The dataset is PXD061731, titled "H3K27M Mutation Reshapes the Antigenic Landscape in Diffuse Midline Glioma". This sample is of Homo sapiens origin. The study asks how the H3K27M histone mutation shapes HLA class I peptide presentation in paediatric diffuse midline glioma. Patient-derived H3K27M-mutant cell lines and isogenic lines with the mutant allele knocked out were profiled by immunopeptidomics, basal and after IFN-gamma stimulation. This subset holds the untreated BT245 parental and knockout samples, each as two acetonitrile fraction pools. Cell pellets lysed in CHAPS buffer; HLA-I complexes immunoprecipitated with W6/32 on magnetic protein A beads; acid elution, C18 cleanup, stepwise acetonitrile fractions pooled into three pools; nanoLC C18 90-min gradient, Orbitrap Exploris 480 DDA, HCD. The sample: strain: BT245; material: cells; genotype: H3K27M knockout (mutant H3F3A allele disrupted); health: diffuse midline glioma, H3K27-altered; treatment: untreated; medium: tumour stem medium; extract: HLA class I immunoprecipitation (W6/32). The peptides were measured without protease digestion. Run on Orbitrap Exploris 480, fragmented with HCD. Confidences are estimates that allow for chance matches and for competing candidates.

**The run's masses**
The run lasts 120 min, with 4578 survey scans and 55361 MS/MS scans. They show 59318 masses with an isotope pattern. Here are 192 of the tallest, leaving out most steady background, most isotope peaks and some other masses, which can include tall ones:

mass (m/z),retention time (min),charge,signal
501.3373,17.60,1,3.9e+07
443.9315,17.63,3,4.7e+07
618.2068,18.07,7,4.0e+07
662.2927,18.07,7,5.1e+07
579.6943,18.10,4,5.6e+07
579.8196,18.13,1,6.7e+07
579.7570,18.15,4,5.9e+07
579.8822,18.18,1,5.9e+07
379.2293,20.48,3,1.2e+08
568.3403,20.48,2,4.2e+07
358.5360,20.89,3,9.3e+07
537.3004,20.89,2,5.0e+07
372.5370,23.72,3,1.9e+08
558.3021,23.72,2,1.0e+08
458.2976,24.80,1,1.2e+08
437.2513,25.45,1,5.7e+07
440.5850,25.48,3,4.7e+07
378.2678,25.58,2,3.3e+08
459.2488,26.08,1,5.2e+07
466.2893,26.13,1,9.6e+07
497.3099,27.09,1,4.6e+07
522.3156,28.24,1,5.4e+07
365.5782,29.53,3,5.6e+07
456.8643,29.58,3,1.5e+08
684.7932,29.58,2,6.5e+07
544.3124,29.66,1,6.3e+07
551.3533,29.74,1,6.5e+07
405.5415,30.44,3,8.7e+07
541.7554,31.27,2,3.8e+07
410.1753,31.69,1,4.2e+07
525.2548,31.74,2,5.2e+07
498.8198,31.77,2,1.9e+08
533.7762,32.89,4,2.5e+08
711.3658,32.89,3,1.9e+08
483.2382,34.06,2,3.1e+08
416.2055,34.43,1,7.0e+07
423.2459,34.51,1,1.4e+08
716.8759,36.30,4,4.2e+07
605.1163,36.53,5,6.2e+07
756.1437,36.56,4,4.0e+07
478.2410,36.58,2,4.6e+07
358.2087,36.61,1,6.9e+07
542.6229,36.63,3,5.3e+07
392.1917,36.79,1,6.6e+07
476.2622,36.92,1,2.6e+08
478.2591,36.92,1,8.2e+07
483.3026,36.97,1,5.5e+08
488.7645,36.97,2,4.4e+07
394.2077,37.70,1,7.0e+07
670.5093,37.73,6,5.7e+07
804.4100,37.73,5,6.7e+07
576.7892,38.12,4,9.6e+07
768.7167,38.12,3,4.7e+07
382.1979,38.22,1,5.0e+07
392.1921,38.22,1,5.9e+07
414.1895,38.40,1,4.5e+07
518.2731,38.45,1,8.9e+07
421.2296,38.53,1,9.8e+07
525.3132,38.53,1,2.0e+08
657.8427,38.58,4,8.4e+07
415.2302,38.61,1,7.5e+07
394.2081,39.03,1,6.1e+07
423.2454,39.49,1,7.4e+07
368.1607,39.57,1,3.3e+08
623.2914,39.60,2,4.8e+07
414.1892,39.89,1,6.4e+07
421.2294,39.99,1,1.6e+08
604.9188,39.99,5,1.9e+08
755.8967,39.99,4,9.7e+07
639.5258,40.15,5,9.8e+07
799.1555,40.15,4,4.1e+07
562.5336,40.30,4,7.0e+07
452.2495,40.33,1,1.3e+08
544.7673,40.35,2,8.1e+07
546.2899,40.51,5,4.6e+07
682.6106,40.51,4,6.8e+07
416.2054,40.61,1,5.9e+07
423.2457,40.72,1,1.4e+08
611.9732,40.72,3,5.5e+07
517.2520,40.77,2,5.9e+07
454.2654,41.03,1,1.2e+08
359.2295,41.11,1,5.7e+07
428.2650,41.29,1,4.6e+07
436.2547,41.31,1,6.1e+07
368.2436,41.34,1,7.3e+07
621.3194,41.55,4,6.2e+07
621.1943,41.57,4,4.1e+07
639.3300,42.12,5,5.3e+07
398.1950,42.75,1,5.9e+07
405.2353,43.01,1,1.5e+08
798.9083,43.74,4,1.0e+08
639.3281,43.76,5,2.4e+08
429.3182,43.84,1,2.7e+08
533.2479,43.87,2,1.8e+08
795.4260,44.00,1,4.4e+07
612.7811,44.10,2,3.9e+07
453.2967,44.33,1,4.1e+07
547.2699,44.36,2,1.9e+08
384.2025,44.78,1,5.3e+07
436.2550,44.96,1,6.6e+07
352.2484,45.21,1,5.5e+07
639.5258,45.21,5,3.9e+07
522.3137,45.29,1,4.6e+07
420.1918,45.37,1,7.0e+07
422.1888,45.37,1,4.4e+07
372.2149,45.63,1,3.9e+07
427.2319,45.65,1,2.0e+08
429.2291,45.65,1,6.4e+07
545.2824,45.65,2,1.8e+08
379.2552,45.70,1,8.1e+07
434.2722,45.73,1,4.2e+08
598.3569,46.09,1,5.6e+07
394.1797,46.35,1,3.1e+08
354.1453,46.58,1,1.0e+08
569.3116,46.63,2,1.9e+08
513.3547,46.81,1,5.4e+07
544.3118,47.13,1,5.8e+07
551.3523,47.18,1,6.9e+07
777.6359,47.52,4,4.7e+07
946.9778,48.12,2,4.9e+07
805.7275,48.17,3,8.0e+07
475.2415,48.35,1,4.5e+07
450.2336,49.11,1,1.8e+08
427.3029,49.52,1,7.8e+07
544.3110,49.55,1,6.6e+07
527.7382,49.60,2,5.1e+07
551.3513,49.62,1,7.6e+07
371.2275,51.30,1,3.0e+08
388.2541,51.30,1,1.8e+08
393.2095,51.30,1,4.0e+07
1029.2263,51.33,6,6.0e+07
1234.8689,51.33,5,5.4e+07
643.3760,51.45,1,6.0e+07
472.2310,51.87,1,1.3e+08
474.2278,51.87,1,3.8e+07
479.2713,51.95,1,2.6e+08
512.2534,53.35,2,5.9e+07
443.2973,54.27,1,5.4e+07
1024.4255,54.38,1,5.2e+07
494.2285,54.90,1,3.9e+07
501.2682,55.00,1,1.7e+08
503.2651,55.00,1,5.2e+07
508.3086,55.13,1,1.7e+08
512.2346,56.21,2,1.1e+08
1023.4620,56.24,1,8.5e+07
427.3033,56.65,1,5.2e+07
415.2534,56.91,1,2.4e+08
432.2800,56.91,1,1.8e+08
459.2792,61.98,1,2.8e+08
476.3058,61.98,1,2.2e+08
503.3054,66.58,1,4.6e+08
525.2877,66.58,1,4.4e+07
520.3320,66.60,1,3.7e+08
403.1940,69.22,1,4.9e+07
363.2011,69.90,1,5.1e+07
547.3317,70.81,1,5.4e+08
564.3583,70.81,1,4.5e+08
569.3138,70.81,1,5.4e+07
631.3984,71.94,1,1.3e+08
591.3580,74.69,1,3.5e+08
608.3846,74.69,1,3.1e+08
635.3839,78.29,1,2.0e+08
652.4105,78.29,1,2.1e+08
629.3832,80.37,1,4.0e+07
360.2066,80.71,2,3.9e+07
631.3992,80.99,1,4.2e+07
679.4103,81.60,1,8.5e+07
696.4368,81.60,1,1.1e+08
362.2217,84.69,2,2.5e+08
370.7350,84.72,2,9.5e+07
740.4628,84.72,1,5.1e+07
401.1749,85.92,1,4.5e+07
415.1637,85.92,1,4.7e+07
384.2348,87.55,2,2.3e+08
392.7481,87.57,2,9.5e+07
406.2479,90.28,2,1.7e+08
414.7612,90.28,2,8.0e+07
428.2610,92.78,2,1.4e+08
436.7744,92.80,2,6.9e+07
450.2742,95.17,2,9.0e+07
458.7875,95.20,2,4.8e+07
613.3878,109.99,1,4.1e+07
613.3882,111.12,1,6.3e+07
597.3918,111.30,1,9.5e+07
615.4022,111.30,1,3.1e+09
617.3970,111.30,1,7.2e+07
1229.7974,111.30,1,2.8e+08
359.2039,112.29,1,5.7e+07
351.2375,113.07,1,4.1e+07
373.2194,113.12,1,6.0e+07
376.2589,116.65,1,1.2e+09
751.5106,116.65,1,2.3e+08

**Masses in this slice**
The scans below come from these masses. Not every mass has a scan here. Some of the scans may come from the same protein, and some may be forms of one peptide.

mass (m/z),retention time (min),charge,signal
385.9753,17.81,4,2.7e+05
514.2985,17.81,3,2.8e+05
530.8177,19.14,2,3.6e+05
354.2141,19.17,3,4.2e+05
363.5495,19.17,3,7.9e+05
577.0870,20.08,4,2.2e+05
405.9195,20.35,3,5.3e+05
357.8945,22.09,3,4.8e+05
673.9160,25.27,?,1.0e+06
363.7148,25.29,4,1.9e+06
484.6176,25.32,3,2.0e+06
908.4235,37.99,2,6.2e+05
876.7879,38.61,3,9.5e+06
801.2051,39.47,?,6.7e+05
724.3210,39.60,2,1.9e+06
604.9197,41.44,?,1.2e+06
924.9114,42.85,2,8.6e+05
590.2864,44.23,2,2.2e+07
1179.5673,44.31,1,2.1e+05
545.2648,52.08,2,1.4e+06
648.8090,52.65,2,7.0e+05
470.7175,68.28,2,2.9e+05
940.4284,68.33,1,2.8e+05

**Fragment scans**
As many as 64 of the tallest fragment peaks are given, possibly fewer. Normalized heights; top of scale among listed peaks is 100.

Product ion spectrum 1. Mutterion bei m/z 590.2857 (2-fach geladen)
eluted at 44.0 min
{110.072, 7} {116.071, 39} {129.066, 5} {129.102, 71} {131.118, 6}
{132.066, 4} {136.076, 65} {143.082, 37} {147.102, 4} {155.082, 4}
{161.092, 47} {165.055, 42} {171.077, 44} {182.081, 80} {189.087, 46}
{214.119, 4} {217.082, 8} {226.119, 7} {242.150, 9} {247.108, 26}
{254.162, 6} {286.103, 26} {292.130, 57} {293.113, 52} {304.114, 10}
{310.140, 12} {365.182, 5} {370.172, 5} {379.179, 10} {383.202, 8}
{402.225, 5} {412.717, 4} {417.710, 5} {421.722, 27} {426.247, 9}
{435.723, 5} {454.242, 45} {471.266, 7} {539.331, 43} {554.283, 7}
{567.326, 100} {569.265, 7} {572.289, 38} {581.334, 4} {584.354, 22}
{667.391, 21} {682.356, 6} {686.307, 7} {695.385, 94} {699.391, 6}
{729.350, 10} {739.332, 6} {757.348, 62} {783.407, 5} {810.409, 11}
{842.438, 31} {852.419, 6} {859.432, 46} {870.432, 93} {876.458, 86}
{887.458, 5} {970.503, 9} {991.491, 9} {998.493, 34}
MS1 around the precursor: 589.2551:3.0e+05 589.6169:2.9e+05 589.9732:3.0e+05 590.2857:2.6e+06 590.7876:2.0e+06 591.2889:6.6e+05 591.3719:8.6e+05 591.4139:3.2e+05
Peak labels: 182.081: y1 +Y, 310.140: y2 +Q, 876.458: y7, 991.491: y8 +D, 189.087: b2 +ST, 304.114: b3 +D, 686.307: b6 +PRE, 757.348: b7 +A, 379.179: b7++, 870.432: b8 +L, 435.723: b8++, 998.493: b9 +Q, 292.130: y2-H2O, 293.113: y2-NH3, 859.432: y7-NH3, 171.077: b2-H2O, 286.103: b3-H2O, 739.332: b7-H2O, 370.172: b7-H2O++, 852.419: b8-H2O, 161.092: a2, 729.350: a7, 842.438: a8, 970.503: a9, 217.082: int(TD), 242.150: int(LQ), 254.162: int(PR), 383.202: int(PRE), 454.242: int(PREA), 567.326: int(PREAL), 695.385: int(PREALQ), 136.076: imm Y
Suggested sequence: STDPREALQY (99%)

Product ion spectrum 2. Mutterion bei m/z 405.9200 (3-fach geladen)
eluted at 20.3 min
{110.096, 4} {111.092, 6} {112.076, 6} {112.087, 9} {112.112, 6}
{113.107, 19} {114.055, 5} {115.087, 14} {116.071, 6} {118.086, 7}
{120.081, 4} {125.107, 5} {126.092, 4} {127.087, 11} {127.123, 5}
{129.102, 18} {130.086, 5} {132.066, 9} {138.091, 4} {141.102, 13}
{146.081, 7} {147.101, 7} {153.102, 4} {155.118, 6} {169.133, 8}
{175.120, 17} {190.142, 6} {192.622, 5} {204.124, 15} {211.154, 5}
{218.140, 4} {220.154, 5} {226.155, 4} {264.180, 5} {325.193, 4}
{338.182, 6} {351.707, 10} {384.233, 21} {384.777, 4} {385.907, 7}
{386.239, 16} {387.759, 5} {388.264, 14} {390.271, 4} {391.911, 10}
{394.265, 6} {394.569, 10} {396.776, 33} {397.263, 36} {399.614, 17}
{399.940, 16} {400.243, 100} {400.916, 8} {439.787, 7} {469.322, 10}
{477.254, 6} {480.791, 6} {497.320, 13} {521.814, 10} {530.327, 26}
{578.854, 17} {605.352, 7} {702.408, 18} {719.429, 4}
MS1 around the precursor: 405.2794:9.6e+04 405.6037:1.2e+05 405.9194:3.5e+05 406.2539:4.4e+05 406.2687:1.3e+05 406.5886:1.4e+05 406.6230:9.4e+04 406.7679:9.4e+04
Peak labels: 175.120: y1 +R, 338.182: y2 +Y, 719.429: y5 +PKR, 480.791: y7++ +QL, 530.327: y8++ +V, 384.233: b3 +RVQ, 192.622: b3++, 497.320: b4 +L, 439.787: b7++ +PKR, 477.254: y3-NH3, 605.352: y4-NH3, 702.408: y5-NH3, 351.707: y5-NH3++, 521.814: y8-NH3++, 120.081: b2-NH3++, 469.322: a4, 400.243: prec-NH3+++, 112.087: imm R-NH3
Suggested sequence: RVQLPKRYR (99%)

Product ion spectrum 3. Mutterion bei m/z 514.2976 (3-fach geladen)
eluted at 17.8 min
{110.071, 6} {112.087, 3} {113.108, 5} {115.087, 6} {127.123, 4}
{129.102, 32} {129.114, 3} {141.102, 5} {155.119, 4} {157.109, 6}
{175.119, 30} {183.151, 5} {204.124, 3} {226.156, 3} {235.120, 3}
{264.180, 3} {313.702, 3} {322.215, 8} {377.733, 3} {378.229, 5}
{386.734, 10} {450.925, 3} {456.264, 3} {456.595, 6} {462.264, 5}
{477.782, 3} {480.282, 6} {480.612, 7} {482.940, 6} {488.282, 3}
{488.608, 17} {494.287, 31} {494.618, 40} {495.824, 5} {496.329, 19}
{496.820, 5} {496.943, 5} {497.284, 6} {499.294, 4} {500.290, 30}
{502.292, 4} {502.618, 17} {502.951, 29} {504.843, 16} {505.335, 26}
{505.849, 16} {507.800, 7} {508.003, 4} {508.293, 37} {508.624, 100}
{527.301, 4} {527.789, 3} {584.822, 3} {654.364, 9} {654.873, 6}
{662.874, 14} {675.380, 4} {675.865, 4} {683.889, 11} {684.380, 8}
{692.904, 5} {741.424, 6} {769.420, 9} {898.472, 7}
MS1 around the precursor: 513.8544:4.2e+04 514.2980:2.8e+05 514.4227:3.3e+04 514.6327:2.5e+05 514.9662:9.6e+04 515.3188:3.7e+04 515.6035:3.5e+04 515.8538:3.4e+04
Peak labels: 175.119: y1 +R, 322.215: y4++ +RRR, 386.734: y5++ +E, 507.800: y7++ +LE, 692.904: y10++ +IQE, 462.264: y10+++, 527.301: b4, 769.420: b6 +LE, 898.472: b7 +E, 527.789: b8++ +R, 683.889: b10++ +RR, 157.109: y1-H2O, 313.702: y4-NH3++, 377.733: y5-H2O++, 378.229: y5-NH3++, 499.294: y7-NH3++, 684.380: y10-NH3++, 675.380: b10-NH3++, 129.114: a1, 741.424: a6, 508.293: prec-H2O+++, 508.624: prec-NH3+++, 112.087: imm R-NH3
Suggested sequence: RIQELEERRRR (99%)

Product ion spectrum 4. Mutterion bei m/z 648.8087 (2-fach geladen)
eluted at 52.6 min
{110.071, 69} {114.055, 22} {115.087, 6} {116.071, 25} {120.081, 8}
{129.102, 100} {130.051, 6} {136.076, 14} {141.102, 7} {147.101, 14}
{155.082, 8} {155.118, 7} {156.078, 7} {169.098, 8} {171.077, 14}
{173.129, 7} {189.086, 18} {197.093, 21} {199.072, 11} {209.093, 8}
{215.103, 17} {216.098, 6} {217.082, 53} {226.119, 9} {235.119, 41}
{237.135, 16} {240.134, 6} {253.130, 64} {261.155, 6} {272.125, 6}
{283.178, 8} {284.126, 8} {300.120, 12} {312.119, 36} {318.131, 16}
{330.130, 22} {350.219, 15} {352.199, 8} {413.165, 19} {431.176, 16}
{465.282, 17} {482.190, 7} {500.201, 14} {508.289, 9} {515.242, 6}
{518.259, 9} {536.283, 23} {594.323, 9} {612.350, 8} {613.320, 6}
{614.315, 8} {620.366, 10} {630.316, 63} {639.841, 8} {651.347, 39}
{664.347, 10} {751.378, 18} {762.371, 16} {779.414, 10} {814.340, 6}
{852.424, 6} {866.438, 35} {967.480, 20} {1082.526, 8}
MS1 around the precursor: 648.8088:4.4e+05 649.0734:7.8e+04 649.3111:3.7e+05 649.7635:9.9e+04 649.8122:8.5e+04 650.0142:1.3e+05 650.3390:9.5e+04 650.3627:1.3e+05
Peak labels: 116.071: y1 +P, 253.130: y2 +H, 352.199: y3 +V, 465.282: y4 +L, 594.323: y5 +E, 651.347: y6 +G, 866.438: y8 +SQ, 967.480: y9 +T, 114.055: b1 +[Acetyl]-A, 215.103: b2 +T, 330.130: b3 +D, 431.176: b4 +T, 235.119: y2-H2O, 197.093: b2-H2O, 312.119: b3-H2O, 413.165: b4-H2O, 500.201: b5-H2O, 171.077: int(TS-H2O), 189.086: int(TS), 199.072: int(TD-H2O), 216.098: int(SQ), 217.082: int(TD), 237.135: int(VH), 300.120: int(TDT-H2O), 318.131: int(TDT), 350.219: int(LVH), 110.071: imm H
Suggested sequence: [Acetyl]-ATDTSQGELVHP (99%)

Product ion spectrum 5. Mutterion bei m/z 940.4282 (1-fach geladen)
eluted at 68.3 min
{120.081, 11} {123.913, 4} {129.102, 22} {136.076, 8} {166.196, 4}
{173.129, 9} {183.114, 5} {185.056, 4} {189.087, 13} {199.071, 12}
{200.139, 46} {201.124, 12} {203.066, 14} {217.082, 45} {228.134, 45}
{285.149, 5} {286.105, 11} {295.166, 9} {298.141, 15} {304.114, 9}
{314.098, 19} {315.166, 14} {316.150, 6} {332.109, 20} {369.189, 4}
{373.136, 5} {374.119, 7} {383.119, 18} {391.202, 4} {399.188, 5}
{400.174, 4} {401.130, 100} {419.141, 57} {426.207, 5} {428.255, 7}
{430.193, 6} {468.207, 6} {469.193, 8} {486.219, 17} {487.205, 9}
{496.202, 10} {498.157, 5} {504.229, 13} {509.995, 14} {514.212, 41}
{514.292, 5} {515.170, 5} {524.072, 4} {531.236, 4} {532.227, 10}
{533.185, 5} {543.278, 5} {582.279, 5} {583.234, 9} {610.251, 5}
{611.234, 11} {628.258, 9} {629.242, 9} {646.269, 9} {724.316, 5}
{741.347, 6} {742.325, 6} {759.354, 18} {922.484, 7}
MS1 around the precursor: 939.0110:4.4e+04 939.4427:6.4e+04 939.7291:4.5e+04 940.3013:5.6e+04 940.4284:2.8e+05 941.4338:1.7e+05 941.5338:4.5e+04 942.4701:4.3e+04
Peak labels: 295.166: y2 +LY, 217.082: b2 +DT, 332.109: b3 +D, 419.141: b4 +S, 532.227: b5 +I, 646.269: b6 +N, 759.354: b7 +L, 401.130: b4-H2O, 514.212: b5-H2O, 628.258: b6-H2O, 629.242: b6-NH3, 741.347: b7-H2O, 742.325: b7-NH3, 189.087: a2, 304.114: a3, 504.229: a5, 173.129: int(SI-CO), 183.114: int(SI-H2O), 185.056: int(DS-H2O), 200.139: int(IN-CO), 201.124: int(SI), 203.066: int(DS), 228.134: int(IN), 298.141: int(DSI-H2O), 315.166: int(SIN), 316.150: int(DSI), 430.193: int(DSIN), 136.076: imm Y
Suggested sequence: DTDSINLY (99%)

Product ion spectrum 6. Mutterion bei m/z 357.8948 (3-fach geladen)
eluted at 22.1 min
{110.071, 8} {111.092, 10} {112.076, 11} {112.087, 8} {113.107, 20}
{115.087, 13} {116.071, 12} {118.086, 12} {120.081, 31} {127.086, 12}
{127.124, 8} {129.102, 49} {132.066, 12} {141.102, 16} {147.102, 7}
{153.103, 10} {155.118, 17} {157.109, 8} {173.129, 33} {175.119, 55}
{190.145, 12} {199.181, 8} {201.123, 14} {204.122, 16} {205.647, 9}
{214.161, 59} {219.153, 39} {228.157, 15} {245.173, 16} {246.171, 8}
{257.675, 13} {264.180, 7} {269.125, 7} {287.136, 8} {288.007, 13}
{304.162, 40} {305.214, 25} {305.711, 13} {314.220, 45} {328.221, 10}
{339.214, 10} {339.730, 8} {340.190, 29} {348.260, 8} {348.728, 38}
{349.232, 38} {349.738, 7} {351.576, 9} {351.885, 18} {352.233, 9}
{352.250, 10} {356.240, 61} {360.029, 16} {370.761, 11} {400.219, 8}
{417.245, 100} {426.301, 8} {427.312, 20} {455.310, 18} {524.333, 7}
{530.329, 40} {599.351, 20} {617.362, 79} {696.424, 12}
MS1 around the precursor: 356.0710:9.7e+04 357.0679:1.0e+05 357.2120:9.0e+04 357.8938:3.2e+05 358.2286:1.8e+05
Peak labels: 175.119: y1 +R, 304.162: y2 +E, 417.245: y3 +I, 530.329: y4 +L, 617.362: y5 +S, 356.240: b3 +RAK, 455.310: b4 +V, 228.157: b4++, 328.221: b6++ +SL, 157.109: y1-H2O, 287.136: y2-NH3, 400.219: y3-NH3, 599.351: y5-H2O, 339.214: b3-NH3, 219.153: b4-H2O++, 524.333: b5-H2O, 427.312: a4, 351.885: prec-H2O+++, 173.129: int(SL-CO), 201.123: int(SL), 112.087: imm R-NH3
Suggested sequence: RAKVSLIER (99%)

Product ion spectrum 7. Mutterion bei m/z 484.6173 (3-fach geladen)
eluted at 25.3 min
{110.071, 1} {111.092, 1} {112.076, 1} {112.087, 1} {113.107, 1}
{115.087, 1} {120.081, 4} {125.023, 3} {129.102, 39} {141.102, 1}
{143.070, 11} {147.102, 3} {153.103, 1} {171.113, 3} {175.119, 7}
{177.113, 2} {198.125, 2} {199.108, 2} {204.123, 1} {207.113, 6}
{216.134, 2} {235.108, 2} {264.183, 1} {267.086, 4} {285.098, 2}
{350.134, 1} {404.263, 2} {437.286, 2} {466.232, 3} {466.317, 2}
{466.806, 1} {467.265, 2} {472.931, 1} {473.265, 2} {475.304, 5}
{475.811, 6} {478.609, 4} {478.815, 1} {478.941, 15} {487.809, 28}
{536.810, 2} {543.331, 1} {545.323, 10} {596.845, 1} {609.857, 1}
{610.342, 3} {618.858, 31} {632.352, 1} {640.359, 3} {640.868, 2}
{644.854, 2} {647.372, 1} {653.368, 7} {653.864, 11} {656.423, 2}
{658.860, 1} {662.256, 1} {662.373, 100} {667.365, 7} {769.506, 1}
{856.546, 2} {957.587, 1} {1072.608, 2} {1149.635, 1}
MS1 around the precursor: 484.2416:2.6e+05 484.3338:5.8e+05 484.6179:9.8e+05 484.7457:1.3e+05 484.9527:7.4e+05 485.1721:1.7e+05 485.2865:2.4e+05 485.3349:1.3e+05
Peak labels: 175.119: y1 +R, 404.263: y3 +KT, 437.286: y7++, 487.809: y8++ +T, 545.323: y9++ +D, 618.858: y10++ +F, 662.373: y11++ +S, 216.134: b2 +KS, 543.331: y4-NH3, 656.423: y5-NH3, 769.506: y6-NH3, 856.546: y7-NH3, 957.587: y8-NH3, 1072.608: y9-NH3, 536.810: y9-NH3++, 609.857: y10-H2O++, 610.342: y10-NH3++, 653.368: y11-H2O++, 653.864: y11-NH3++, 198.125: b2-H2O, 199.108: b2-NH3, 478.609: prec-H2O+++, 478.941: prec-NH3+++, 207.113: int(SF-CO), 235.108: int(SF), 350.134: int(SFD), 112.087: imm R-NH3, 120.081: imm F
Suggested sequence: KSFDTSLIRKTR (99%)

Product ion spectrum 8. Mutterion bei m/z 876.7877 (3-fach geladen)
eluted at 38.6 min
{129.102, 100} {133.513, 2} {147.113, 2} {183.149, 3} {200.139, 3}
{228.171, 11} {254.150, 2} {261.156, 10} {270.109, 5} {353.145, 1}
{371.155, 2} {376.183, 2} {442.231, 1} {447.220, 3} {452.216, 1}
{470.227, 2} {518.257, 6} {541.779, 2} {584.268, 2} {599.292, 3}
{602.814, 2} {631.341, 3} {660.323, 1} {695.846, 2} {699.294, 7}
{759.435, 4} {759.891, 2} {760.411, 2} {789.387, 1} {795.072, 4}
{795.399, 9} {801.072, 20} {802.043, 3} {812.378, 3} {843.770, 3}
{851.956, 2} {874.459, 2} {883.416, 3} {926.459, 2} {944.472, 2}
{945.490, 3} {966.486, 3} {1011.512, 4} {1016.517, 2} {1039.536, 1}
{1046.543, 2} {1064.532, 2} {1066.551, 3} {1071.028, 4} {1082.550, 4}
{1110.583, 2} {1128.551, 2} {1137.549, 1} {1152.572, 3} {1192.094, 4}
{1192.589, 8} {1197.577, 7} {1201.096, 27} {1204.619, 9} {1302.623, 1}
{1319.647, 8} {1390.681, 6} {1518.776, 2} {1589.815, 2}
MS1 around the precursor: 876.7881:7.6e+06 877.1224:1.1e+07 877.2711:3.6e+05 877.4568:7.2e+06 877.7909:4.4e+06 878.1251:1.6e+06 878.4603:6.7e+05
Peak labels: no ion series assigned
Suggested sequence: not identified

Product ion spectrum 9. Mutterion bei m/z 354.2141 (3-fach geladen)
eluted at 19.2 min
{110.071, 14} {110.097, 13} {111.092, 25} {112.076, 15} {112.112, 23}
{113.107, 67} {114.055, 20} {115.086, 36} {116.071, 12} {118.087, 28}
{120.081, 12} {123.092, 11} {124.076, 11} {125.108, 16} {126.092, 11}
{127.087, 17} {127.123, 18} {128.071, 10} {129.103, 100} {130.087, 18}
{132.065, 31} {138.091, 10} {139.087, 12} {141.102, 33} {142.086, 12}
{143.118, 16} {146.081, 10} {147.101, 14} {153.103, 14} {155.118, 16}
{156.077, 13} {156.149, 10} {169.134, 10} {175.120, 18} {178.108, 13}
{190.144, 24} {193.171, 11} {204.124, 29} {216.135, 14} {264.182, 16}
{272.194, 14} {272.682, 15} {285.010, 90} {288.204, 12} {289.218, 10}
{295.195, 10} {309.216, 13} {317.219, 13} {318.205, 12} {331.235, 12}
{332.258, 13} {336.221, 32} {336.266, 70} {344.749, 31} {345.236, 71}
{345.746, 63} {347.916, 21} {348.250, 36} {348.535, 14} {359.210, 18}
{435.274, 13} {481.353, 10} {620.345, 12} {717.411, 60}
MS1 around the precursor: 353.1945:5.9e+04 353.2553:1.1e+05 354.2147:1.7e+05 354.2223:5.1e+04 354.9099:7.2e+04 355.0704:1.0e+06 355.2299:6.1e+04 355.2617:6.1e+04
Peak labels: 175.120: y1 +R, 288.204: y2 +I, 435.274: y3 +F, 620.345: y5 +GQ, 717.411: y6 +P, 359.210: y6++, 216.135: b2 +KS, 348.535: prec-NH3+++, 120.081: imm F
Suggested sequence: KSKPGQFIR (90%)

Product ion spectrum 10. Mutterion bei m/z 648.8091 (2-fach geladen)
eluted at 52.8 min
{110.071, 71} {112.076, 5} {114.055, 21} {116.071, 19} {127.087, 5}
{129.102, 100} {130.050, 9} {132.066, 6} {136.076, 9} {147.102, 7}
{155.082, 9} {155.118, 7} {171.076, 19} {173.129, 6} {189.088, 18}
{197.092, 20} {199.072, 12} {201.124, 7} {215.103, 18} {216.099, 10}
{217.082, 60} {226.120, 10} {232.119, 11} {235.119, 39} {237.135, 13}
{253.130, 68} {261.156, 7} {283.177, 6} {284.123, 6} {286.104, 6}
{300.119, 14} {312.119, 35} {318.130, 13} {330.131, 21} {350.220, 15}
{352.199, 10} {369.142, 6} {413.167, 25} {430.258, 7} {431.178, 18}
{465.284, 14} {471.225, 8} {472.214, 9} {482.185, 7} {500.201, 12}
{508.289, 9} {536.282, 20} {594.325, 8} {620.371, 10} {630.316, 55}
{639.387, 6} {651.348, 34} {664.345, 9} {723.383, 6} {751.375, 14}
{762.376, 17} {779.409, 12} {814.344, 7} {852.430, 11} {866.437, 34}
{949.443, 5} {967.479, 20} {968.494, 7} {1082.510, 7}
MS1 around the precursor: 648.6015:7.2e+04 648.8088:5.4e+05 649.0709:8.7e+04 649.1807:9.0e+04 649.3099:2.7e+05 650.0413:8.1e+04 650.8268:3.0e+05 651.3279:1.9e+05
Same precursor as scan 4 and at about the same time. The peaks in common include scan 4's y1, y2, y3, y4, y5, y6, y8 and y9.
Peak labels: 116.071: y1 +P, 253.130: y2 +H, 352.199: y3 +V, 465.284: y4 +L, 594.325: y5 +E, 651.348: y6 +G, 779.409: y7 +Q, 866.437: y8 +S, 967.479: y9 +T, 1082.510: y10 +D, 114.055: b1 +[Acetyl]-A, 215.103: b2 +T, 330.131: b3 +D, 431.178: b4 +T, 235.119: y2-H2O, 762.376: y7-NH3, 197.092: b2-H2O, 312.119: b3-H2O, 413.167: b4-H2O, 500.201: b5-H2O, 171.076: int(TS-H2O), 189.088: int(TS), 199.072: int(TD-H2O), 216.099: int(SQ), 217.082: int(TD), 237.135: int(VH), 300.119: int(TDT-H2O), 318.130: int(TDT), 350.220: int(LVH), 110.071: imm H
Suggested sequence: [Acetyl]-ATDTSQGELVHP (99%)

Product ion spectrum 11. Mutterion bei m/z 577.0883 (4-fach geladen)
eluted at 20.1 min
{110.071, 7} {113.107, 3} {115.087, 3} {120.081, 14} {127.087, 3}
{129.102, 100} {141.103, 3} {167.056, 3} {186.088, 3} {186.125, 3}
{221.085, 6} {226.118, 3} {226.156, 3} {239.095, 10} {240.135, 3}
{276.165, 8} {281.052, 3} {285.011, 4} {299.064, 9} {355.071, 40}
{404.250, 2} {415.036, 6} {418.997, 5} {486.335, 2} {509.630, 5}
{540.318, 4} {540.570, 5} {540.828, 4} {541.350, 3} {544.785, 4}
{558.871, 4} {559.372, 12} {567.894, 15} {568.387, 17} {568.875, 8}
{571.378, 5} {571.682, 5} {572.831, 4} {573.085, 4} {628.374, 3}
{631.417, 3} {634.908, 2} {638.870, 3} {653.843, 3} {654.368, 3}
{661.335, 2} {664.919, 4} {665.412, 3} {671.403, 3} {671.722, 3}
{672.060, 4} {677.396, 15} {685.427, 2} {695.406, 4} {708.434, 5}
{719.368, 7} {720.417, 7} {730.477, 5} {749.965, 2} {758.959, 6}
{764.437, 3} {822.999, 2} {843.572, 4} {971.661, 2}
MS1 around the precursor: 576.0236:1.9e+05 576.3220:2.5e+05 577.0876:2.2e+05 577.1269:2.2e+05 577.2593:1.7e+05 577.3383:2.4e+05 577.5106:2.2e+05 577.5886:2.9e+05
Peak labels: 404.250: y3 +KKE, 631.417: y5 +KV, 730.477: y6 +V, 843.572: y7 +I, 971.661: y8 +K, 486.335: y8++, 664.919: y12++, 708.434: y13++ +S, 758.959: y14++ +T, 822.999: y15++ +K, 540.318: y20++++, 661.335: b6, 677.396: b19+++, 749.965: y14-H2O++, 572.831: prec-NH3++++, 120.081: imm F, 540.570: y20++++ isotope, 573.085: prec-NH3++++ isotope
Suggested sequence: FKANAEKTSGSNVKIVKVKKE (98%)

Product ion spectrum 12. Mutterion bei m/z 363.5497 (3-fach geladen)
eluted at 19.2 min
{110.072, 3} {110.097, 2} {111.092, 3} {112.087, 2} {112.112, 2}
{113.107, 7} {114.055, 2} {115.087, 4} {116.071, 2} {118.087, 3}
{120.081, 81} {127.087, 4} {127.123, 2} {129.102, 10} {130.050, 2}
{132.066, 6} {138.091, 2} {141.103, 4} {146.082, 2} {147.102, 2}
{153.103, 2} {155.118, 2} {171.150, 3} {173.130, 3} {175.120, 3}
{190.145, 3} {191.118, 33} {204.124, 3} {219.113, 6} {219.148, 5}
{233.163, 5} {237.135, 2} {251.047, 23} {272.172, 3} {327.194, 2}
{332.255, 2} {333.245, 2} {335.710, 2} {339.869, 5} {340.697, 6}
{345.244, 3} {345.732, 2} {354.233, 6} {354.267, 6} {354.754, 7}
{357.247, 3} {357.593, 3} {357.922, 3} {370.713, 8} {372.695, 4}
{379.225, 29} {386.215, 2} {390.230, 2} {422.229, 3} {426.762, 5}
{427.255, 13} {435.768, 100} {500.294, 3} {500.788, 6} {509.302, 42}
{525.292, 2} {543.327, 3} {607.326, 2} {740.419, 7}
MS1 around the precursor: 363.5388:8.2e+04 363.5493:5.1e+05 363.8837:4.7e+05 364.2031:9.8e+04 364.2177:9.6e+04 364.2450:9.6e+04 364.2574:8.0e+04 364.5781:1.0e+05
Peak labels: 175.120: y1 +R, 272.172: y2 +P, 386.215: y3 +N, 335.710: y5++ +KR, 379.225: y6++ +S, 435.768: y7++ +L, 509.302: y8++ +F, 339.869: y8+++, 219.113: b2 +AF, 525.292: y4-NH3, 327.194: y5-NH3++, 740.419: y6-NH3, 370.713: y6-NH3++, 426.762: y7-H2O++, 427.255: y7-NH3++, 500.294: y8-H2O++, 500.788: y8-NH3++, 191.118: a2, 112.087: imm R-NH3, 120.081: imm F
Suggested sequence: AFLSKRNPR (99%)

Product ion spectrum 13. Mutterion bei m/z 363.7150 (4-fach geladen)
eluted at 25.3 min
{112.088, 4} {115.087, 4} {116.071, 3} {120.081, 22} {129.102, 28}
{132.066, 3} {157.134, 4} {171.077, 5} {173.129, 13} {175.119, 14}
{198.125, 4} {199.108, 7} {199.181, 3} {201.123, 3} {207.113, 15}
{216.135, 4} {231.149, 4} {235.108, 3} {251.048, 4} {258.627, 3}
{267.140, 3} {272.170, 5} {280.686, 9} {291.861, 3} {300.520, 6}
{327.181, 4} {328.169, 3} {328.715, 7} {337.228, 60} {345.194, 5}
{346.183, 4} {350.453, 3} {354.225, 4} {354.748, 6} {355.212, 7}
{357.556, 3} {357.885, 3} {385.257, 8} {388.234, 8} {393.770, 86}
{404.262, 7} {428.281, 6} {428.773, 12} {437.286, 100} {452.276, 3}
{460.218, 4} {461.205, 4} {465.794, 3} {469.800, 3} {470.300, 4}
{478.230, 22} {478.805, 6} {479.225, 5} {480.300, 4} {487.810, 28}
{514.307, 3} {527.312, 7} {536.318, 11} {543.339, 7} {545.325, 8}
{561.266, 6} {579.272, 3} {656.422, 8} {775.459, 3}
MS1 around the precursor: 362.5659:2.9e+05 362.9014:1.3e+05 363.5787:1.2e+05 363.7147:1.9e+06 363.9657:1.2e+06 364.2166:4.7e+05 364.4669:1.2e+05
Same neutral mass as scan 7, in a different charge state and at about the same time. Recurring here: scan 7's b2, y1, y3, y7++, y8++ and y9++.
Peak labels: 175.119: y1 +R, 404.262: y3 +KT, 280.686: y4++ +R, 337.228: y5++ +I, 393.770: y6++ +L, 437.286: y7++ +S, 291.861: y7+++, 487.810: y8++ +T, 545.325: y9++ +D, 216.135: b2 +KS, 478.230: b4 +FD, 579.272: b5 +T, 543.339: y4-NH3, 272.170: y4-NH3++, 656.422: y5-NH3, 328.715: y5-NH3++, 385.257: y6-NH3++, 428.281: y7-H2O++, 428.773: y7-NH3++, 478.805: y8-H2O++, 536.318: y9-H2O++, 198.125: b2-H2O, 199.108: b2-NH3, 345.194: b3-H2O, 460.218: b4-H2O, 461.205: b4-NH3, 561.266: b5-H2O, 173.129: int(SL-CO), 201.123: int(SL), 207.113: int(SF-CO), 235.108: int(SF), 112.088: imm R-NH3, 120.081: imm F
Suggested sequence: KSFDTSLIRKTR (99%)

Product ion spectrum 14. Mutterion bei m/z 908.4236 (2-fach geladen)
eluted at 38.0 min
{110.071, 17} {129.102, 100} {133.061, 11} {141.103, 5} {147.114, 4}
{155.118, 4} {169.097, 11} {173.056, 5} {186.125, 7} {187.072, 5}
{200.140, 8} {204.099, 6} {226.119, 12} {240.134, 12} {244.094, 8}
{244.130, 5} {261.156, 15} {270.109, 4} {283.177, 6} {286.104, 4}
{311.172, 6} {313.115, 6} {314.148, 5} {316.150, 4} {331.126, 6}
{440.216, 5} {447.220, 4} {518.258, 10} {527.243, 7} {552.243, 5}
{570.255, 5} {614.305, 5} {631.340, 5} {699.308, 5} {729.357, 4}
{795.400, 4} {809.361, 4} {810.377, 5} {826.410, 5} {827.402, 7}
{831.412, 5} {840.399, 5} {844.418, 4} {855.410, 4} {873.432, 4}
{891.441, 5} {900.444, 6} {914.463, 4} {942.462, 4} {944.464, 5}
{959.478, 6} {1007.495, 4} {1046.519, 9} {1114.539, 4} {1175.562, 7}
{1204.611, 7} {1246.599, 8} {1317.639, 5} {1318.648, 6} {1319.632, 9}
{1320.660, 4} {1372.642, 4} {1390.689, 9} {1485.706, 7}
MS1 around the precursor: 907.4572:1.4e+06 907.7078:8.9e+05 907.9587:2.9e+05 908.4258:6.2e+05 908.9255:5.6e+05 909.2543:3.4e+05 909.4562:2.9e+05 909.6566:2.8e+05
Peak labels: 133.061: y1 +N, 204.099: y2 +A, 831.412: y7, 959.478: y9 +GA, 1046.519: y10 +S, 1175.562: y11 +E, 1246.599: y12 +A, 1317.639: y13 +A, 1485.706: y15 +PA, 173.056: b2 +GD, 244.094: b3 +A, 331.126: b4 +S, 570.255: b7 +PAA, 187.072: y2-NH3, 314.148: y3-H2O, 942.462: y9-NH3, 313.115: b4-H2O, 552.243: b7-H2O, 240.134: int(PAA), 311.172: int(PAAA), 440.216: int(PAAAE), 1318.648: y13 isotope
Suggested sequence: GDASPAAAESGAKEELQAN (99%)

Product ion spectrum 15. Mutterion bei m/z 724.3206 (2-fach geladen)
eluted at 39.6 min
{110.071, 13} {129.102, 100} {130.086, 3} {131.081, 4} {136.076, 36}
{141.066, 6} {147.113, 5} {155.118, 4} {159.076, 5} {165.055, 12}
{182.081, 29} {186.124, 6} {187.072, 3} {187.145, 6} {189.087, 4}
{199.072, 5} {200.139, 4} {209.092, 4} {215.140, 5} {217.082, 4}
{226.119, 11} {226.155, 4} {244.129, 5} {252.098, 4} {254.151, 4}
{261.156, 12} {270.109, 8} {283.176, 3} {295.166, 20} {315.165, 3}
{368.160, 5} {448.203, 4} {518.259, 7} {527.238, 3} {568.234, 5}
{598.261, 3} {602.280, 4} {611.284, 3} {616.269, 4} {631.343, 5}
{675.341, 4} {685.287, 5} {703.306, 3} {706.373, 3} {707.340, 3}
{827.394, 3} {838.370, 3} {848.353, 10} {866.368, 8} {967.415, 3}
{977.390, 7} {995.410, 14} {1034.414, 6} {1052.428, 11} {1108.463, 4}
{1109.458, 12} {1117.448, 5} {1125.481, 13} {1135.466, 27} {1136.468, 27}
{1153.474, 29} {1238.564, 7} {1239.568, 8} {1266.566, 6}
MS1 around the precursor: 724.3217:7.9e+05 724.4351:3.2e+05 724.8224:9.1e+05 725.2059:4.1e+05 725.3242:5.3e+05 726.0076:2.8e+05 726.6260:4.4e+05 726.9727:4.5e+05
Peak labels: 182.081: y1 +Y, 295.166: y2 +L, 217.082: b2 +ES, 616.269: b5 +ENR, 703.306: b6 +S, 866.368: b7 +Y, 995.410: b8 +E, 1052.428: b9 +G, 1153.474: b10 +T, 1266.566: b11 +L, 199.072: b2-H2O, 598.261: b5-H2O, 685.287: b6-H2O, 848.353: b7-H2O, 977.390: b8-H2O, 1034.414: b9-H2O, 1135.466: b10-H2O, 568.234: b10-H2O++, 189.087: a2, 838.370: a7, 967.415: a8, 1125.481: a10, 1238.564: a11, 131.081: int(GT-CO), 141.066: int(GT-H2O), 159.076: int(GT), 187.072: int(EG), 187.145: int(TL-CO), 215.140: int(TL), 136.076: imm Y, 1136.468: b10-H2O isotope, 1239.568: a11 isotope
Suggested sequence: ESENRSYEGTLY (99%)

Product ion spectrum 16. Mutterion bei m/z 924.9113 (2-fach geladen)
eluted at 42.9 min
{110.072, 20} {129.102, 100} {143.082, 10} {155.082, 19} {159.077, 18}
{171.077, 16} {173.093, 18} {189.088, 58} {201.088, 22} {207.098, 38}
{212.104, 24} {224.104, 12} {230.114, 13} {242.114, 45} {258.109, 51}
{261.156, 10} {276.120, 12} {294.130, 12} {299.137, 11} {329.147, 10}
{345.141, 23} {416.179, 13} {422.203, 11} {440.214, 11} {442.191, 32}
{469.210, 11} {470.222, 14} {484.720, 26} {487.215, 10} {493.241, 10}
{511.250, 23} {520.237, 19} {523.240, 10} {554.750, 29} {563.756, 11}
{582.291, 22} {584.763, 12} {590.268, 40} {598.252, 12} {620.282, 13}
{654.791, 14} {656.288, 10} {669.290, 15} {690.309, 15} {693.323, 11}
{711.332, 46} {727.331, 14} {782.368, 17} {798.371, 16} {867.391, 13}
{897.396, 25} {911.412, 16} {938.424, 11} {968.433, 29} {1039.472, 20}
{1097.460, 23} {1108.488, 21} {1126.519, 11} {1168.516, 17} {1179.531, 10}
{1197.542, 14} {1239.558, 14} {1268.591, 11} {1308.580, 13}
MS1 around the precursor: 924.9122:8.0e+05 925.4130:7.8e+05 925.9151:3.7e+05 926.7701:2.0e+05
Peak labels: 207.098: y2 +TS, 294.130: y3 +S, 523.240: y6 +AAS, 201.088: b2 +AE, 442.191: b5 +PGS, 711.332: b8 +PTA, 782.368: b9 +A, 911.412: b10 +E, 968.433: b11 +G, 1168.516: b13 +EA, 1239.558: b14 +A, 189.088: y2-H2O, 276.120: y3-H2O, 693.323: b8-H2O, 1308.580: b15-H2O, 173.093: a2, 212.104: int(AAS-H2O), 224.104: int(PGS-H2O), 230.114: int(AAS), 242.114: int(PGS), 258.109: int(AEG), 329.147: int(AAEG), 440.214: int(PGSPT), 470.222: int(PTAAE), 511.250: int(PGSPTA)
Suggested sequence: AEPGSPTAAEGEAASAASSTS (98%)

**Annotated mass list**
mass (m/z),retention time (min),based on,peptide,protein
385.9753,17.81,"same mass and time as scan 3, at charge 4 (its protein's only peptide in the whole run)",RIQELEERRRR,EID2 (rests on one peptide)
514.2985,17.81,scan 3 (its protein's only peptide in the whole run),RIQELEERRRR,EID2 (rests on one peptide)
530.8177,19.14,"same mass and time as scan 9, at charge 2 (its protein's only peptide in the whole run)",KSKPGQFIR,NHERF1 (rests on one peptide)
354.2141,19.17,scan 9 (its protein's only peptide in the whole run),KSKPGQFIR,NHERF1 (rests on one peptide)
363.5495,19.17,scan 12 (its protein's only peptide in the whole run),AFLSKRNPR,RPL24 (rests on one peptide)
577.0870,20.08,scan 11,FKANAEKTSGSNVKIVKVKKE,ATP5F1E
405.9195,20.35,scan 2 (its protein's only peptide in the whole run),RVQLPKRYR,RABGAP1 (or a close relative) (rests on one peptide)
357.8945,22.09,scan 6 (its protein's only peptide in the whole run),RAKVSLIER,TTF1 (rests on one peptide)
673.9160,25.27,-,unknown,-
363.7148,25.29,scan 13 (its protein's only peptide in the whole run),KSFDTSLIRKTR,ATP6AP2 (rests on one peptide)
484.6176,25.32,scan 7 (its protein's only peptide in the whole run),KSFDTSLIRKTR,ATP6AP2 (rests on one peptide)
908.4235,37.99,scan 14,GDASPAAAESGAKEELQAN,MARCKS
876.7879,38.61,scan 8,unknown,-
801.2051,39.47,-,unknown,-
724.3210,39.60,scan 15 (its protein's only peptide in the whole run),ESENRSYEGTLY,SBF1 (rests on one peptide)
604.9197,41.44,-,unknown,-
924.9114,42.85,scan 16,AEPGSPTAAEGEAASAASSTS,MARCKS
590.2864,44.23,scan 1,STDPREALQY,NUP93
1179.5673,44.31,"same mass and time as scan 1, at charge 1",STDPREALQY,NUP93
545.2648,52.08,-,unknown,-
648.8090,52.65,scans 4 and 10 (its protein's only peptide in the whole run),[Acetyl]-ATDTSQGELVHP,HP1BP3 (rests on one peptide)
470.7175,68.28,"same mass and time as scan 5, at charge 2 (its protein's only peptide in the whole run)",DTDSINLY,XPO1 (rests on one peptide)
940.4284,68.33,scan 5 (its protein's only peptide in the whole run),DTDSINLY,XPO1 (rests on one peptide)

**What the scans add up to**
- Scans 14 and 16: 2 peptides of Myristoylated alanine-rich C-kinase substrate (MARCKS, P29966). These scans cover residues 43-61 and 114-134 of its 332 residues.